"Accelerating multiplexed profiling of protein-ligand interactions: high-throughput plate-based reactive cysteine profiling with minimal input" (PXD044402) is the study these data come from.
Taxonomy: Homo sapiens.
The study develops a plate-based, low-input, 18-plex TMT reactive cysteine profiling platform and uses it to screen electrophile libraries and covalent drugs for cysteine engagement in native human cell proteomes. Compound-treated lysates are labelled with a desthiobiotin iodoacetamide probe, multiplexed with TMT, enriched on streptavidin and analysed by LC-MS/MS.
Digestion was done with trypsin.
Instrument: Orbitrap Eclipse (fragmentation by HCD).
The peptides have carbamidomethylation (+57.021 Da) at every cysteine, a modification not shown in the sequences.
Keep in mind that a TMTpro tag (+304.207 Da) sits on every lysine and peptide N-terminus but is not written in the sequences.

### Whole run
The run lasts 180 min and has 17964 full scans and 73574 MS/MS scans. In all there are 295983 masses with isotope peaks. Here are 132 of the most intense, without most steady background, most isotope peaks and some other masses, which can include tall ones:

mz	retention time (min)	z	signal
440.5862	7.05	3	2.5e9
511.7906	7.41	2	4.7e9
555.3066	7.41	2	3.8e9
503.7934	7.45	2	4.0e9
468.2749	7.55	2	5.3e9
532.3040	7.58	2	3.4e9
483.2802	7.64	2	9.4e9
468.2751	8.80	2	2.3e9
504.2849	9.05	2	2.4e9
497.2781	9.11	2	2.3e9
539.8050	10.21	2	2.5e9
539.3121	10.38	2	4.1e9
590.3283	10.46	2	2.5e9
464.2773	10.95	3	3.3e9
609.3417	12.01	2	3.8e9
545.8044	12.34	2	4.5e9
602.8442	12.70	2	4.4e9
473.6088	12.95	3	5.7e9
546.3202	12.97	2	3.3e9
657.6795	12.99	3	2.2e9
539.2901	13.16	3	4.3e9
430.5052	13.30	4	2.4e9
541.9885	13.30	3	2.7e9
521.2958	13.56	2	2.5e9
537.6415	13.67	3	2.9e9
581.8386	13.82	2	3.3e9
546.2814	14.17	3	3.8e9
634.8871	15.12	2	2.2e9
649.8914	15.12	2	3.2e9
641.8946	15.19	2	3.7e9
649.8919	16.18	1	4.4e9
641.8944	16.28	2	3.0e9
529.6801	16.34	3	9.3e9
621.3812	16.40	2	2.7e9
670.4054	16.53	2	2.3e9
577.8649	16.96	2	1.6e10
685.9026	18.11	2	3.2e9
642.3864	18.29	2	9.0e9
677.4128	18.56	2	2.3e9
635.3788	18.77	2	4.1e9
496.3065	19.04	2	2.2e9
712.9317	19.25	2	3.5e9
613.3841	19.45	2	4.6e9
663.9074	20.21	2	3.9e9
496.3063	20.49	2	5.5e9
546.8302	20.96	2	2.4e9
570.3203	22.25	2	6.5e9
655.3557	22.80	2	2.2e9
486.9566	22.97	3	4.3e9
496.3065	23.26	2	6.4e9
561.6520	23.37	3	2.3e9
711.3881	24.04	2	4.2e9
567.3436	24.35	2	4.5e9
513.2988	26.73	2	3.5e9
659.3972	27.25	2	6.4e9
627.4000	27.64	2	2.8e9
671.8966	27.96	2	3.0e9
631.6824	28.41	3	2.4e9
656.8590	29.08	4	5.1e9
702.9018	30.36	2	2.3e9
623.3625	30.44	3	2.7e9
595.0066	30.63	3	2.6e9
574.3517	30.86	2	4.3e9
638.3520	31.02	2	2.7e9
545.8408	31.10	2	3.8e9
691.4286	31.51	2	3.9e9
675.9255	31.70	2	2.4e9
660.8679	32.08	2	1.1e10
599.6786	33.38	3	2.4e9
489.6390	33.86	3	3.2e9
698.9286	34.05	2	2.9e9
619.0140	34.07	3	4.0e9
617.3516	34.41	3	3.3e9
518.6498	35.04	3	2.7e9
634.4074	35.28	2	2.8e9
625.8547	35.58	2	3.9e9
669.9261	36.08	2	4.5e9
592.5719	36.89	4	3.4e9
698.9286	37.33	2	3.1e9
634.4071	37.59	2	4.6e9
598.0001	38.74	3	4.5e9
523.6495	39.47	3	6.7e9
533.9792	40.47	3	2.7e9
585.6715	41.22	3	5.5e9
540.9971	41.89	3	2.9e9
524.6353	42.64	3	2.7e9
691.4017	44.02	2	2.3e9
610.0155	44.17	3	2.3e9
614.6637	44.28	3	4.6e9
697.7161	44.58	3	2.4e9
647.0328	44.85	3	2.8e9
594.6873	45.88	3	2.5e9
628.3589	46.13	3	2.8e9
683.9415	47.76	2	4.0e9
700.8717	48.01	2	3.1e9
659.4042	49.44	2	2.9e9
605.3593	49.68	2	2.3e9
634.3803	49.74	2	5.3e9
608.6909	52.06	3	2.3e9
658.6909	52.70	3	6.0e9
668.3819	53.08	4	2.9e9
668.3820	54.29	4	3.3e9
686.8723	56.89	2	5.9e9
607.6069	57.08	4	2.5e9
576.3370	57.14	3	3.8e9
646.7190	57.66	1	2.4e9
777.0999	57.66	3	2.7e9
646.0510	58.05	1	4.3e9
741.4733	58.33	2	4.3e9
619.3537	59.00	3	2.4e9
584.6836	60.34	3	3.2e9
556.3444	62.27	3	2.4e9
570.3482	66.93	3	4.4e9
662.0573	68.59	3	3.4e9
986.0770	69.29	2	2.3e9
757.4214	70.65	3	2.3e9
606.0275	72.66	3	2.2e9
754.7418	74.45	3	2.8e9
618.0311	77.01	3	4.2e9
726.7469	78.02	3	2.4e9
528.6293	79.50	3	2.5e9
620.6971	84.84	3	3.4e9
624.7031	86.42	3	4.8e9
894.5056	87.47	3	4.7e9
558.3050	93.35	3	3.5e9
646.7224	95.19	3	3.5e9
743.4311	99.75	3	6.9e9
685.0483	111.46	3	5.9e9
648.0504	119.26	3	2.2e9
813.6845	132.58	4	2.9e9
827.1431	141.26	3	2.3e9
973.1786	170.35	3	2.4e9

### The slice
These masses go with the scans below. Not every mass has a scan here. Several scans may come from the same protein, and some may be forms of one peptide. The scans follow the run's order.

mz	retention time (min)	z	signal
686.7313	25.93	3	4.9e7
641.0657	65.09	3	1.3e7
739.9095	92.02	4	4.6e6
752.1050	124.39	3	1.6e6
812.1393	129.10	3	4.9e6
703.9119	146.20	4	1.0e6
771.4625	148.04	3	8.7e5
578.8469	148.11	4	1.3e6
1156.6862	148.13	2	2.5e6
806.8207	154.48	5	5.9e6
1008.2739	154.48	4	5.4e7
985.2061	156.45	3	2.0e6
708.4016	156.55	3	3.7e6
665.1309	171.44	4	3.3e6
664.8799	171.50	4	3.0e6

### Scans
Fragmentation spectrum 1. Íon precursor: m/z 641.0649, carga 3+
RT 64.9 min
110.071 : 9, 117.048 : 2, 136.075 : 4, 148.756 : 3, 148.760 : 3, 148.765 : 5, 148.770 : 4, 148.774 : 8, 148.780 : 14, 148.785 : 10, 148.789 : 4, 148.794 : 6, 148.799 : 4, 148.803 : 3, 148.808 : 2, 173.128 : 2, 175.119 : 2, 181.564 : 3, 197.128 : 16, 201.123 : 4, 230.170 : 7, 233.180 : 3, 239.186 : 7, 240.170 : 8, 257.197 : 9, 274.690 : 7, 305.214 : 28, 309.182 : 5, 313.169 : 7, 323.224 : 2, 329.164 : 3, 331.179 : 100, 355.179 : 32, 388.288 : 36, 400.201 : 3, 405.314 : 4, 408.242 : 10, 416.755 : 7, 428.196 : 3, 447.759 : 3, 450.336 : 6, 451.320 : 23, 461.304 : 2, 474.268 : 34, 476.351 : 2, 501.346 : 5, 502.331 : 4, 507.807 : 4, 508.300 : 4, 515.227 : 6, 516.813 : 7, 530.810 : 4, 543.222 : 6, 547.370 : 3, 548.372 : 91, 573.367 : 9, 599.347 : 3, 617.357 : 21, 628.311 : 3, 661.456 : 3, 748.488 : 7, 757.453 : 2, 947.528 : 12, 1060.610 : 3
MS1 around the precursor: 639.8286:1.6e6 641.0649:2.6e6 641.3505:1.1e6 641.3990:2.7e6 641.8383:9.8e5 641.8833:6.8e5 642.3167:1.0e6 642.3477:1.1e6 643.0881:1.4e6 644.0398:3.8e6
Ion assignments: {"451.320": "y1", "548.372": "y2", "274.690": "y2++", "661.456": "y3", "947.528": "b6", "305.214": "tag ion"}
Rank 1: AGLWSQRRLPK with an M+1 precursor (35%)
From: E1A-binding protein p400 (EP400, Q96L91), if the peptide is right

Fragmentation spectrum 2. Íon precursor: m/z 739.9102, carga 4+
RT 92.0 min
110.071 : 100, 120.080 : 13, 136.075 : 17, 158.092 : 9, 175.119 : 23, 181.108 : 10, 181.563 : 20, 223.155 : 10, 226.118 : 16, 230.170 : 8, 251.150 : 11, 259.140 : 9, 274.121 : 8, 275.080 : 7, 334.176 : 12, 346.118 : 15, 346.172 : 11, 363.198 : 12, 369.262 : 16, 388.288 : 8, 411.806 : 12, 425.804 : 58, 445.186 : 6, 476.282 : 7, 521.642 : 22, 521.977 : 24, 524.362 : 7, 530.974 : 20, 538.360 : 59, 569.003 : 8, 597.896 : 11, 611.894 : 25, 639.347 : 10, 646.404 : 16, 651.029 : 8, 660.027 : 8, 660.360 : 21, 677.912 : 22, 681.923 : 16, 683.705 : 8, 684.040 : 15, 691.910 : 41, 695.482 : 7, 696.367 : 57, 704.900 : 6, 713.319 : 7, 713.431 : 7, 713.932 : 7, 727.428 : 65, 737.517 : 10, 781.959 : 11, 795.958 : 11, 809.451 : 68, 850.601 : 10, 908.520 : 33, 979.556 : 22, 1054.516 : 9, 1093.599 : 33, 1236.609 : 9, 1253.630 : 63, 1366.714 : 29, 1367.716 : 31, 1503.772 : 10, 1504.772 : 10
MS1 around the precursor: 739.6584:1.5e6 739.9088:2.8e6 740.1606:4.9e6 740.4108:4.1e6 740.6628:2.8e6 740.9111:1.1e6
Ion assignments: {"175.119": "y1", "363.198": "y3", "476.282": "y4", "639.347": "y5", "696.367": "y6", "809.451": "y7", "908.520": "y8", "979.556": "y9", "1093.599": "y10", "1253.630": "y11", "1366.714": "y12", "1503.772": "y13", "737.517": "b1", "369.262": "b1++", "850.601": "b2", "425.804": "b2++", "538.360": "b4++", "611.894": "b5++", "691.910": "b6++", "727.428": "b7++", "795.958": "b8++", "530.974": "b8+++", "660.027": "b11+++", "683.705": "b12+++", "158.092": "y1-NH3", "259.140": "y2-NH3", "346.172": "y3-NH3", "1236.609": "y11-NH3", "223.155": "int(HL-CO)", "226.118": "int(PQ)", "251.150": "int(HL)", "274.121": "int(LC)", "275.080": "int(CN)", "334.176": "int(IGY)", "346.118": "int(CNA)", "445.186": "int(CNAV)", "110.071": "imm(H)", "120.080": "imm(F)", "136.075": "imm(Y)", "684.040": "b12+++ isotope", "1367.716": "y12 isotope", "1504.772": "y13 isotope"}
Rank 1: KLPQFCAHLCNAVIGYLSTR (99%)
From: Nucleolar protein 9 (NOP9, Q86U38)

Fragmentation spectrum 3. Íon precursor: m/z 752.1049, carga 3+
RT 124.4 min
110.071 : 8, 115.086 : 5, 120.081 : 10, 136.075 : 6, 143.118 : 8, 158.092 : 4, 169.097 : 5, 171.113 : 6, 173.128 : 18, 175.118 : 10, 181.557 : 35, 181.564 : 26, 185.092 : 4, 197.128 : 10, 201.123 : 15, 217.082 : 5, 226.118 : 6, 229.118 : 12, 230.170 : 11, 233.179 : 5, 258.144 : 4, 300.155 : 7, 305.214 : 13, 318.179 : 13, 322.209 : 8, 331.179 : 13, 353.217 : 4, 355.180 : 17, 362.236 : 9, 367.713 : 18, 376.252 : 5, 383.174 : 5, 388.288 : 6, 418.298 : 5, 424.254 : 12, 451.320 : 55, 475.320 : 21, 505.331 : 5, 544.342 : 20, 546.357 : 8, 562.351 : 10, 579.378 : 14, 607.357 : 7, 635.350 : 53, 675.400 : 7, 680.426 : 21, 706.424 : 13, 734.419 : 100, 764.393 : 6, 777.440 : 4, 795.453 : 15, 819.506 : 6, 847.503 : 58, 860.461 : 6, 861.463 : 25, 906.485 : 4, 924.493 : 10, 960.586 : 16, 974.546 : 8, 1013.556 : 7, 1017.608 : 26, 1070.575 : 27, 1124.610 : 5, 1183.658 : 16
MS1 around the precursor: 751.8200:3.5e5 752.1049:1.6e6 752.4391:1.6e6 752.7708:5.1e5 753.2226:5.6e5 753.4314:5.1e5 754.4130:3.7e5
Ion assignments: {"451.320": "y1", "579.378": "y2", "680.426": "y3", "795.453": "y4", "924.493": "y5", "1124.610": "y7", "362.236": "b1", "475.320": "b2", "635.350": "b3", "734.419": "b4", "847.503": "b5", "960.586": "b6", "1017.608": "b7", "562.351": "y2-NH3", "777.440": "y4-H2O", "906.485": "y5-H2O", "607.357": "a3", "706.424": "a4", "819.506": "a5", "143.118": "int(LG-CO)", "171.113": "int(LG)", "173.128": "int(IS-CO)", "201.123": "int(IS)", "217.082": "int(DT)", "258.144": "int(GIS)", "305.214": "tag ion"}
Rank 1: GICVLLGISLEDTQK (99%)
From: D-aminoacyl-tRNA deacylase 1 (DTD1, Q8TEA8)

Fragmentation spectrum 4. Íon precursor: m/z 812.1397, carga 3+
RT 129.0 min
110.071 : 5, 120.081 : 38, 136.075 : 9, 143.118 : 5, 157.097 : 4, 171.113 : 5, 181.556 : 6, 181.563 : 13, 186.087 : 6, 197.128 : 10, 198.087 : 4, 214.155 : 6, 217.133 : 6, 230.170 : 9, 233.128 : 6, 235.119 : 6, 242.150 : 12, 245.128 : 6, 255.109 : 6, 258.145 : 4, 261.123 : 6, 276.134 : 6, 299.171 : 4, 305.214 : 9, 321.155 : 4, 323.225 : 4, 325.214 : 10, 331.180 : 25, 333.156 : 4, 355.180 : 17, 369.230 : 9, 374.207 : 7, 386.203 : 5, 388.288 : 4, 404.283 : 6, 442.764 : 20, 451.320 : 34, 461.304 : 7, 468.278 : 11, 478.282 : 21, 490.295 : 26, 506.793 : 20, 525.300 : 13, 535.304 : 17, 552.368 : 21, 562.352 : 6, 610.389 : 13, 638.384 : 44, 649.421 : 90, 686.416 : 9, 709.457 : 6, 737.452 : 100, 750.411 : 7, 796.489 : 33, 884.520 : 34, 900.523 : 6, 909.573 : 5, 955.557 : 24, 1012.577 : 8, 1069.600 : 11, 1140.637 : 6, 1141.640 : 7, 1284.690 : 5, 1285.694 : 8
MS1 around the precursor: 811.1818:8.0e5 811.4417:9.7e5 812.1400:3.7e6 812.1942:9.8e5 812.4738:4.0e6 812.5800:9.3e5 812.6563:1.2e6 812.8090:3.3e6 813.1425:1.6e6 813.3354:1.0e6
Ion assignments: {"451.320": "y1", "552.368": "y2", "649.421": "y3", "325.214": "y3++", "796.489": "y4", "909.573": "y5", "468.278": "b1", "525.300": "b2", "638.384": "b3", "737.452": "b4", "884.520": "b5", "955.557": "b6", "1012.577": "b7", "1069.600": "b8", "1140.637": "b9", "1284.690": "b11", "610.389": "a3", "709.457": "a4", "143.118": "int(GL-CO)", "171.113": "int(GL)", "186.087": "int(AGG)", "214.155": "int(LQ-CO)", "217.133": "int(FP-CO)", "242.150": "int(LQ)", "245.128": "int(FP)", "258.145": "int(SGL)", "276.134": "int(FAG)", "299.171": "int(GLQ)", "333.156": "int(FAGG)", "386.203": "int(SGLQ)", "120.081": "imm(F)", "136.075": "imm(Y)", "305.214": "tag ion", "1141.640": "b9 isotope", "1285.694": "b11 isotope"}
Rank 1: YGLVFAGGASGLQIFPTK (99%)
From: Nuclear pore complex protein Nup214 (NUP214, P35658)

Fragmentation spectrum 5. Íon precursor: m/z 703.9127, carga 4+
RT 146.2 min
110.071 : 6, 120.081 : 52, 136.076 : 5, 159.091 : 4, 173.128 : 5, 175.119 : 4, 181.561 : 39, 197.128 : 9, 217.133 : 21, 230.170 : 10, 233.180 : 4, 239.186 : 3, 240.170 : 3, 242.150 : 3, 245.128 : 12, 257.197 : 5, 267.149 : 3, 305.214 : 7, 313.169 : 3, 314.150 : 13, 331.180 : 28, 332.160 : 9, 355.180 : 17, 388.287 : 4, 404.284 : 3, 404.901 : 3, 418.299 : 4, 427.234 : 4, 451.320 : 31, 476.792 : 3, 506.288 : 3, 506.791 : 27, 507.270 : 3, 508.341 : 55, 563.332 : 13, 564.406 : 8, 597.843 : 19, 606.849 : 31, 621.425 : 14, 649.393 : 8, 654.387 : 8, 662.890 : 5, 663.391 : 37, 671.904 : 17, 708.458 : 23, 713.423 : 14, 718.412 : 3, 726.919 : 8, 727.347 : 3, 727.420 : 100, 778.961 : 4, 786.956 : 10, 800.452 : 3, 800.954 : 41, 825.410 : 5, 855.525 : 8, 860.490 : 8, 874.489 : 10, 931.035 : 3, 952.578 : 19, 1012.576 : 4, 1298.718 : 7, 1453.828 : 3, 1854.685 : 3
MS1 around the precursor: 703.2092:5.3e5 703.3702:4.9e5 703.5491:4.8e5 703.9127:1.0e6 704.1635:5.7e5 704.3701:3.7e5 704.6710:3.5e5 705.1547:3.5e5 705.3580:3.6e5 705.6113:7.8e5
Ion assignments: {"451.320": "y1", "508.341": "y2", "621.425": "y3", "708.458": "y4", "855.525": "y5", "952.578": "y6", "476.792": "y6++", "1012.576": "b3", "506.791": "b3++", "563.332": "b4++", "606.849": "b5++", "663.391": "b6++", "1453.828": "b7", "727.420": "b7++", "800.954": "b8++", "874.489": "b9++", "931.035": "b10++", "597.843": "b5-H2O++", "654.387": "b6-H2O++", "718.412": "b7-H2O++", "217.133": "int(PF-CO)", "242.150": "int(LQ)", "245.128": "int(PF)", "314.150": "int(PFS-H2O)", "332.160": "int(PFS)", "120.081": "imm(F)", "305.214": "tag ion"}
Rank 1: KCDISLQFFLPFSLGK (99%)
From: X-ray repair cross-complementing protein 5 (XRCC5, P13010)

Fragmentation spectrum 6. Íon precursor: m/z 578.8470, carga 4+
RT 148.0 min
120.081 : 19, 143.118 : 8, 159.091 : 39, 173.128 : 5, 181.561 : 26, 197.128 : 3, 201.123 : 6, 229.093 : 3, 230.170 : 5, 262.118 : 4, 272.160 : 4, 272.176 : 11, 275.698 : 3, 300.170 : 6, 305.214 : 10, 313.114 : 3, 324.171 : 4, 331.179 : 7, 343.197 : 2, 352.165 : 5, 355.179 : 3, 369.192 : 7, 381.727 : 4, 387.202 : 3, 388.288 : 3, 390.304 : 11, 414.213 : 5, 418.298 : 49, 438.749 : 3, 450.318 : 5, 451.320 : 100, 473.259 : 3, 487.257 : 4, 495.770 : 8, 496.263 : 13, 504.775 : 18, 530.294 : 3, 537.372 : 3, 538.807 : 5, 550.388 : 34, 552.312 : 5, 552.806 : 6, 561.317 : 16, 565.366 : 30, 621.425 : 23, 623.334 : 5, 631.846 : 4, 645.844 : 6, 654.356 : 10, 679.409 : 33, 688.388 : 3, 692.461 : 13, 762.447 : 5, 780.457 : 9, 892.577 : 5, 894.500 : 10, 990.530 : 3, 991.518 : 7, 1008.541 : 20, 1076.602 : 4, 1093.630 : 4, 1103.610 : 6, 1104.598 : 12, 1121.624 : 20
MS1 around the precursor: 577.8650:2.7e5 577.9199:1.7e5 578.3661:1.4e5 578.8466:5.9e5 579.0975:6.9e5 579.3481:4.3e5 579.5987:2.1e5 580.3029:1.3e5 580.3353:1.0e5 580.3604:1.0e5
Ion assignments: {"451.320": "y1", "550.388": "y2", "275.698": "y2++", "621.425": "y3", "692.461": "y4", "892.577": "y6", "418.298": "b1", "565.366": "b2", "679.409": "b3", "780.457": "b4", "894.500": "b5", "1008.541": "b6", "1121.624": "b7", "762.447": "b4-H2O", "990.530": "b6-H2O", "991.518": "b6-NH3", "1103.610": "b7-H2O", "1104.598": "b7-NH3", "390.304": "a1", "537.372": "a2", "1093.630": "a7", "173.128": "int(IS-CO)", "201.123": "int(IS)", "229.093": "int(NN)", "262.118": "int(FN)", "272.160": "int(SLA)", "272.176": "int(LW-CO)", "300.170": "int(LW)", "343.197": "int(SLAA)", "369.192": "int(WIS-H2O)", "387.202": "int(WIS)", "414.213": "int(NLW)", "120.081": "imm(F)", "159.091": "imm(W)", "305.214": "tag ion"}
Rank 1: IFNTNNLWISLAAVK (99%)
From: UTP--glucose-1-phosphate uridylyltransferase (UGP2, Q16851)

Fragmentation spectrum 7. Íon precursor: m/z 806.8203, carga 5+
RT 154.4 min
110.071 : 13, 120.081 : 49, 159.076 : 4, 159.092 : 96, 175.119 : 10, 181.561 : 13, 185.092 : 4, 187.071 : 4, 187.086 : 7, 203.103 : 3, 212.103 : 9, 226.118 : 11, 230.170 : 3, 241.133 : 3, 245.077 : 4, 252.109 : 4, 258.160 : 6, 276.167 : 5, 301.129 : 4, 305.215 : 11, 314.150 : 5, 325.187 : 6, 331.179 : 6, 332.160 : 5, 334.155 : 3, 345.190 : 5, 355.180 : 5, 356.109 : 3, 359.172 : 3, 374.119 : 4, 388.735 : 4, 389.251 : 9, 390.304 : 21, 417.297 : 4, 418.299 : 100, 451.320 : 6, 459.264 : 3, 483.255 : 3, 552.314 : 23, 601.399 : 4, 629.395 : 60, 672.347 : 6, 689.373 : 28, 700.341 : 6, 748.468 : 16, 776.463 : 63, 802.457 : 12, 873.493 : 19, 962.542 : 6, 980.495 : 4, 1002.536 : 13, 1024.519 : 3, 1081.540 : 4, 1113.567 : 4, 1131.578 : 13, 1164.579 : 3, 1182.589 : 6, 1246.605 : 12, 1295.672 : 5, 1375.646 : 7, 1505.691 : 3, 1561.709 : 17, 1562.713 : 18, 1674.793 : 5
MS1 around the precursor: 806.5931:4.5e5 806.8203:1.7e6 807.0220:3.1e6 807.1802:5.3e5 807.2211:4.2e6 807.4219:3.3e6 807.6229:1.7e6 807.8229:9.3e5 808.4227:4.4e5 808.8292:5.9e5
Ion assignments: {"175.119": "y1", "276.167": "y2", "389.251": "y3", "552.314": "y4", "689.373": "y5", "345.190": "y5++", "802.457": "y6", "873.493": "y7", "1002.536": "y8", "1131.578": "y9", "1246.605": "y10", "1375.646": "y11", "1561.709": "y13", "1674.793": "y14", "418.299": "b1", "629.395": "b3", "776.463": "b4", "962.542": "b5", "672.347": "y5-NH3", "1113.567": "y9-H2O", "390.304": "a1", "601.399": "a3", "748.468": "a4", "159.076": "int(SA)", "185.092": "int(TT-H2O)", "187.071": "int(GE)", "203.103": "int(TT)", "212.103": "int(PN)", "226.118": "int(PQ)", "245.077": "int(ED)", "252.109": "int(NH)", "301.129": "int(HY)", "325.187": "int(PQV)", "334.155": "int(FW)", "356.109": "int(EED-H2O)", "359.172": "int(PNF)", "374.119": "int(EED)", "483.255": "int(PQVSA)", "110.071": "imm(H)", "120.081": "imm(F)", "159.092": "imm(W)", "305.215": "tag ion", "1562.713": "y13 isotope"}
Rank 1: IPNFWVTTFVNHPQVSALLGEEDEEALHYLTR (99%)
From: Protein SET (SET, Q01105)

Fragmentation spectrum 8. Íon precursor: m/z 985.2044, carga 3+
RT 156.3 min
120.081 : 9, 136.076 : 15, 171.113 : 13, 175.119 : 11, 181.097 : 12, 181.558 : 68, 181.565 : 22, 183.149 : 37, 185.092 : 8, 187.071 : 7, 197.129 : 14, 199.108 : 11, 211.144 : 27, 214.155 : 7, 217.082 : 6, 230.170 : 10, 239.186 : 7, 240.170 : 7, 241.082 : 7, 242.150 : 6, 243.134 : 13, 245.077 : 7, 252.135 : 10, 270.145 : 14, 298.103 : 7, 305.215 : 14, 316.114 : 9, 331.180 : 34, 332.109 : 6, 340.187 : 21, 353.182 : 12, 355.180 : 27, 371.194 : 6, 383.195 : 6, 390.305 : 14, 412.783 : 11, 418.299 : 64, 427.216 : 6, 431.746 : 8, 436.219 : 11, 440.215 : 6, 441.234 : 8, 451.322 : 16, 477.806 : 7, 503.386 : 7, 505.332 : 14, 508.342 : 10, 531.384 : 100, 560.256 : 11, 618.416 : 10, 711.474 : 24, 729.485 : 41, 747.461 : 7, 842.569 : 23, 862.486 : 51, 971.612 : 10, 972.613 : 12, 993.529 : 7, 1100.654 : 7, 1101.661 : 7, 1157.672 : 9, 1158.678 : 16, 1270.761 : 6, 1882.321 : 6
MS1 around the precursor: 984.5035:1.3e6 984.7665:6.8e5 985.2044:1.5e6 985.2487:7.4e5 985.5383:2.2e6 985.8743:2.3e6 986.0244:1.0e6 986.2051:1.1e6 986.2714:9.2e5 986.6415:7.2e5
Ion assignments: {"560.256": "y5", "418.299": "b1", "531.384": "b2", "729.485": "b4", "842.569": "b5", "971.612": "b6", "1100.654": "b7", "1157.672": "b8", "1270.761": "b9", "332.109": "y3-H2O", "711.474": "b4-H2O", "390.305": "a1", "503.386": "a2", "252.135": "int(PTA-H2O)", "270.145": "int(PTA)", "298.103": "int(EEG-H2O)", "316.114": "int(EEG)", "340.187": "int(PLE)", "371.194": "int(PTAT)", "383.195": "int(PSPT)", "427.216": "int(PLES)", "441.234": "int(PTLE)", "305.215": "tag ion", "1101.661": "b7 isotope"}
Rank 1: IIPTLEEGLQLPSPTATSQLPLESD (90%)
From: Heterogeneous nuclear ribonucleoprotein K (HNRNPK, P61978)

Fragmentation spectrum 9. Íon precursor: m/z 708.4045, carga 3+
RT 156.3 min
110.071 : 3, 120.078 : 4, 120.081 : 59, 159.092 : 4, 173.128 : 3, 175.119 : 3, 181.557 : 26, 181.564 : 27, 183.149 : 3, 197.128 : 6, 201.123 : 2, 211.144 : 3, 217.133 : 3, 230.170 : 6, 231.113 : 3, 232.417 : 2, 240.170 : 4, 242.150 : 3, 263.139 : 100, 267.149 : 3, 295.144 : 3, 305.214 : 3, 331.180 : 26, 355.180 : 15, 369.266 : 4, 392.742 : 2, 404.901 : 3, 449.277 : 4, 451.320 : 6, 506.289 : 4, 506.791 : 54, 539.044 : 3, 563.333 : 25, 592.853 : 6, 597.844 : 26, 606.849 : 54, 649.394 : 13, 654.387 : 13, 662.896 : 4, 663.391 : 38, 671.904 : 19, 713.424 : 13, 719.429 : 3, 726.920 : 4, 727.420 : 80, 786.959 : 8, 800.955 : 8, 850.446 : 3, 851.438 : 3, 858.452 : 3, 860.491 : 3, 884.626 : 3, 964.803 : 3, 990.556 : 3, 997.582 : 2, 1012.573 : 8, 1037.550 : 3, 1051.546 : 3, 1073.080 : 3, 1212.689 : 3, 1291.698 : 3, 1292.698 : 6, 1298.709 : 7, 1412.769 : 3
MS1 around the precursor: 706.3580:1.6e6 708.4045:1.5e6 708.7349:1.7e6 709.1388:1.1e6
Relative to scan 5, the neutral mass is about 689.43 Da lighter. Shared peaks include that scan's b3, b3++, b4++, b5++, b6++, b7++ and b8++.
Ion assignments: {"263.139": "y2", "369.266": "b1++", "449.277": "b2++", "1012.573": "b3", "506.791": "b3++", "563.333": "b4++", "1212.689": "b5", "606.849": "b5++", "663.391": "b6++", "727.420": "b7++", "800.955": "b8++", "597.844": "b5-H2O++", "654.387": "b6-H2O++", "173.128": "int(IS-CO)", "183.149": "int(LP-CO)", "201.123": "int(IS)", "211.144": "int(LP)", "242.150": "int(LQ)", "267.149": "int(FF-CO)", "295.144": "int(FF)", "120.081": "imm(F)", "305.214": "tag ion"}
Rank 1: KCDISLQFFLPF (99%)
From: X-ray repair cross-complementing protein 5 (XRCC5, P13010)

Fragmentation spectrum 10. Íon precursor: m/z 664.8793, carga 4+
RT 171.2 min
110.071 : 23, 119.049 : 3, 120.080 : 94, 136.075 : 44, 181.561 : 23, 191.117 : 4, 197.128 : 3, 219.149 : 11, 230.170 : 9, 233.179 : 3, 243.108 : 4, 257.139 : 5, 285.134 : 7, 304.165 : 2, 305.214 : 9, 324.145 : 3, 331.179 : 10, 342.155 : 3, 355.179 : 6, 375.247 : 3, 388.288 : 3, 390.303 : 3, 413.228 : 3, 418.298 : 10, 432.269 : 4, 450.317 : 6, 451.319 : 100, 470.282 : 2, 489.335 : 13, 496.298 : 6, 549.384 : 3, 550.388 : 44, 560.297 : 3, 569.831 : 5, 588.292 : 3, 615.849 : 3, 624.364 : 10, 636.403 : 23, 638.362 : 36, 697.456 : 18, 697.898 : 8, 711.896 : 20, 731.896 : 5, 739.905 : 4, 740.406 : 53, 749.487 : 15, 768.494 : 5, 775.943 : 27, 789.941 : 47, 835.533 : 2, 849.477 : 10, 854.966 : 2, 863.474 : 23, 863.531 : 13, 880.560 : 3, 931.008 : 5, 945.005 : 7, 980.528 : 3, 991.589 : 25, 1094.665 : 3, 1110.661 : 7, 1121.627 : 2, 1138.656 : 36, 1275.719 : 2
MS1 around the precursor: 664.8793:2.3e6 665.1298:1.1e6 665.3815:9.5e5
Ion assignments: {"451.319": "y1", "550.388": "y2", "697.456": "y3", "768.494": "y4", "418.298": "b1", "489.335": "b2", "636.403": "b3", "749.487": "b4", "863.531": "b5", "991.589": "b6", "1138.656": "b7", "1275.719": "b8", "638.362": "b8++", "711.896": "b9++", "740.406": "b10++", "789.941": "b11++", "863.474": "b12++", "945.005": "b13++", "980.528": "b14++", "1121.627": "b7-NH3", "731.896": "b10-NH3++", "854.966": "b12-NH3++", "390.303": "a1", "835.533": "a5", "1110.661": "a7", "243.108": "int(NQ)", "257.139": "int(FH-CO)", "285.134": "int(FH)", "304.165": "int(FGV)", "342.155": "int(HFG)", "110.071": "imm(H)", "120.080": "imm(F)", "136.075": "imm(Y)", "305.214": "tag ion"}
Rank 1: LAFLNQFHFGVFYAFVK (99%)
From: V-type proton ATPase subunit d 1 (ATP6V0D1, P61421)

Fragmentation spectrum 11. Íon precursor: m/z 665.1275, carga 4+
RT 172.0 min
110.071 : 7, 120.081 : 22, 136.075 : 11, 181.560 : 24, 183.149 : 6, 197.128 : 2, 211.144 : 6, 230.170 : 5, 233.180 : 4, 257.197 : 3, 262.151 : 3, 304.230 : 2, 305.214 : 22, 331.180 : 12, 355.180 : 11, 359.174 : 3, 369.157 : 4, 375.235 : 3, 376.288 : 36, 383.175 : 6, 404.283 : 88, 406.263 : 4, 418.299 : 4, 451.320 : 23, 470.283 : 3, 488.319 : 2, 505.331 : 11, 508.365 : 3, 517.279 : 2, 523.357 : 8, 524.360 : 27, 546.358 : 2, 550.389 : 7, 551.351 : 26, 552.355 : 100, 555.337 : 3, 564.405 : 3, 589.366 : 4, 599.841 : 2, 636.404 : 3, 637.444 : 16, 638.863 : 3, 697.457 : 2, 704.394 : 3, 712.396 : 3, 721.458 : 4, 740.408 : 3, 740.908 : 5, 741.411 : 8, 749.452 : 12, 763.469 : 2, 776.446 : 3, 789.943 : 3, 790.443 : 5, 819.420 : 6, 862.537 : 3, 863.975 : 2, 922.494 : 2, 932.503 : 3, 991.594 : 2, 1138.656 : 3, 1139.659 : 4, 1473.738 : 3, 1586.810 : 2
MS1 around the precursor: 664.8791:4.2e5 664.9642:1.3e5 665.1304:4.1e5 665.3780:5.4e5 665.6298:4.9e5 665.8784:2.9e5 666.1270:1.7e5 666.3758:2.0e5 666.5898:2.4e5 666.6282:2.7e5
Ion assignments: {"451.320": "y1", "550.389": "y2", "697.457": "y3", "589.366": "y7++", "418.299": "b1", "636.404": "b3", "1139.659": "b7", "638.863": "b8++", "712.396": "b9++", "740.908": "b10++", "790.443": "b11++", "863.975": "b12++", "110.071": "imm(H)", "120.081": "imm(F)", "136.075": "imm(Y)", "305.214": "tag ion", "741.411": "b10++ isotope"}
Rank 1: LAFLN[Deamidated]QFHFGVFYAFVK (45%); alternatively LAFLNQ[Deamidated]FHFGVFYAFVK (30%)
From: V-type proton ATPase subunit d 1 (ATP6V0D1, P61421), if the peptide is right

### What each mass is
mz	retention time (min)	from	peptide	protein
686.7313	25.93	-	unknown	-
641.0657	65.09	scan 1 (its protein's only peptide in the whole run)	AGLWSQRRLPK with an M+1 precursor (only a guess)	EP400, if the peptide is right (rests on one peptide)
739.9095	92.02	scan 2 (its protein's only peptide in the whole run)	KLPQFCAHLCNAVIGYLSTR	NOP9 (rests on one peptide)
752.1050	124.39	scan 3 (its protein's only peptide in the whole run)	GICVLLGISLEDTQK	DTD1 (rests on one peptide)
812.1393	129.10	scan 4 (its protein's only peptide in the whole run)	YGLVFAGGASGLQIFPTK	NUP214 (rests on one peptide)
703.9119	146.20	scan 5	KCDISLQFFLPFSLGK	XRCC5
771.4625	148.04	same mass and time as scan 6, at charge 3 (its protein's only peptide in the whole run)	IFNTNNLWISLAAVK	UGP2 (rests on one peptide)
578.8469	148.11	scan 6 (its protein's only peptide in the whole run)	IFNTNNLWISLAAVK	UGP2 (rests on one peptide)
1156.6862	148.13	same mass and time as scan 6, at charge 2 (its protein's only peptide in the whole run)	IFNTNNLWISLAAVK	UGP2 (rests on one peptide)
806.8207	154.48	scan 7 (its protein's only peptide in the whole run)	IPNFWVTTFVNHPQVSALLGEEDEEALHYLTR	SET (rests on one peptide)
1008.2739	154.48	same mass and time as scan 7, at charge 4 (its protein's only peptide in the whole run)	IPNFWVTTFVNHPQVSALLGEEDEEALHYLTR	SET (rests on one peptide)
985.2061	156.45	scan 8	IIPTLEEGLQLPSPTATSQLPLESD	HNRNPK
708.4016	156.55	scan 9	KCDISLQFFLPF	XRCC5
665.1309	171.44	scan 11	LAFLN[Deamidated]QFHFGVFYAFVK (only a guess)	ATP6V0D1, if the peptide is right
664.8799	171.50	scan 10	LAFLNQFHFGVFYAFVK	ATP6V0D1

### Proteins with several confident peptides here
- Scans 5 and 9: 2 peptides of X-ray repair cross-complementing protein 5 (XRCC5, P13010). These scans cover residues 156-171 of its 732 residues.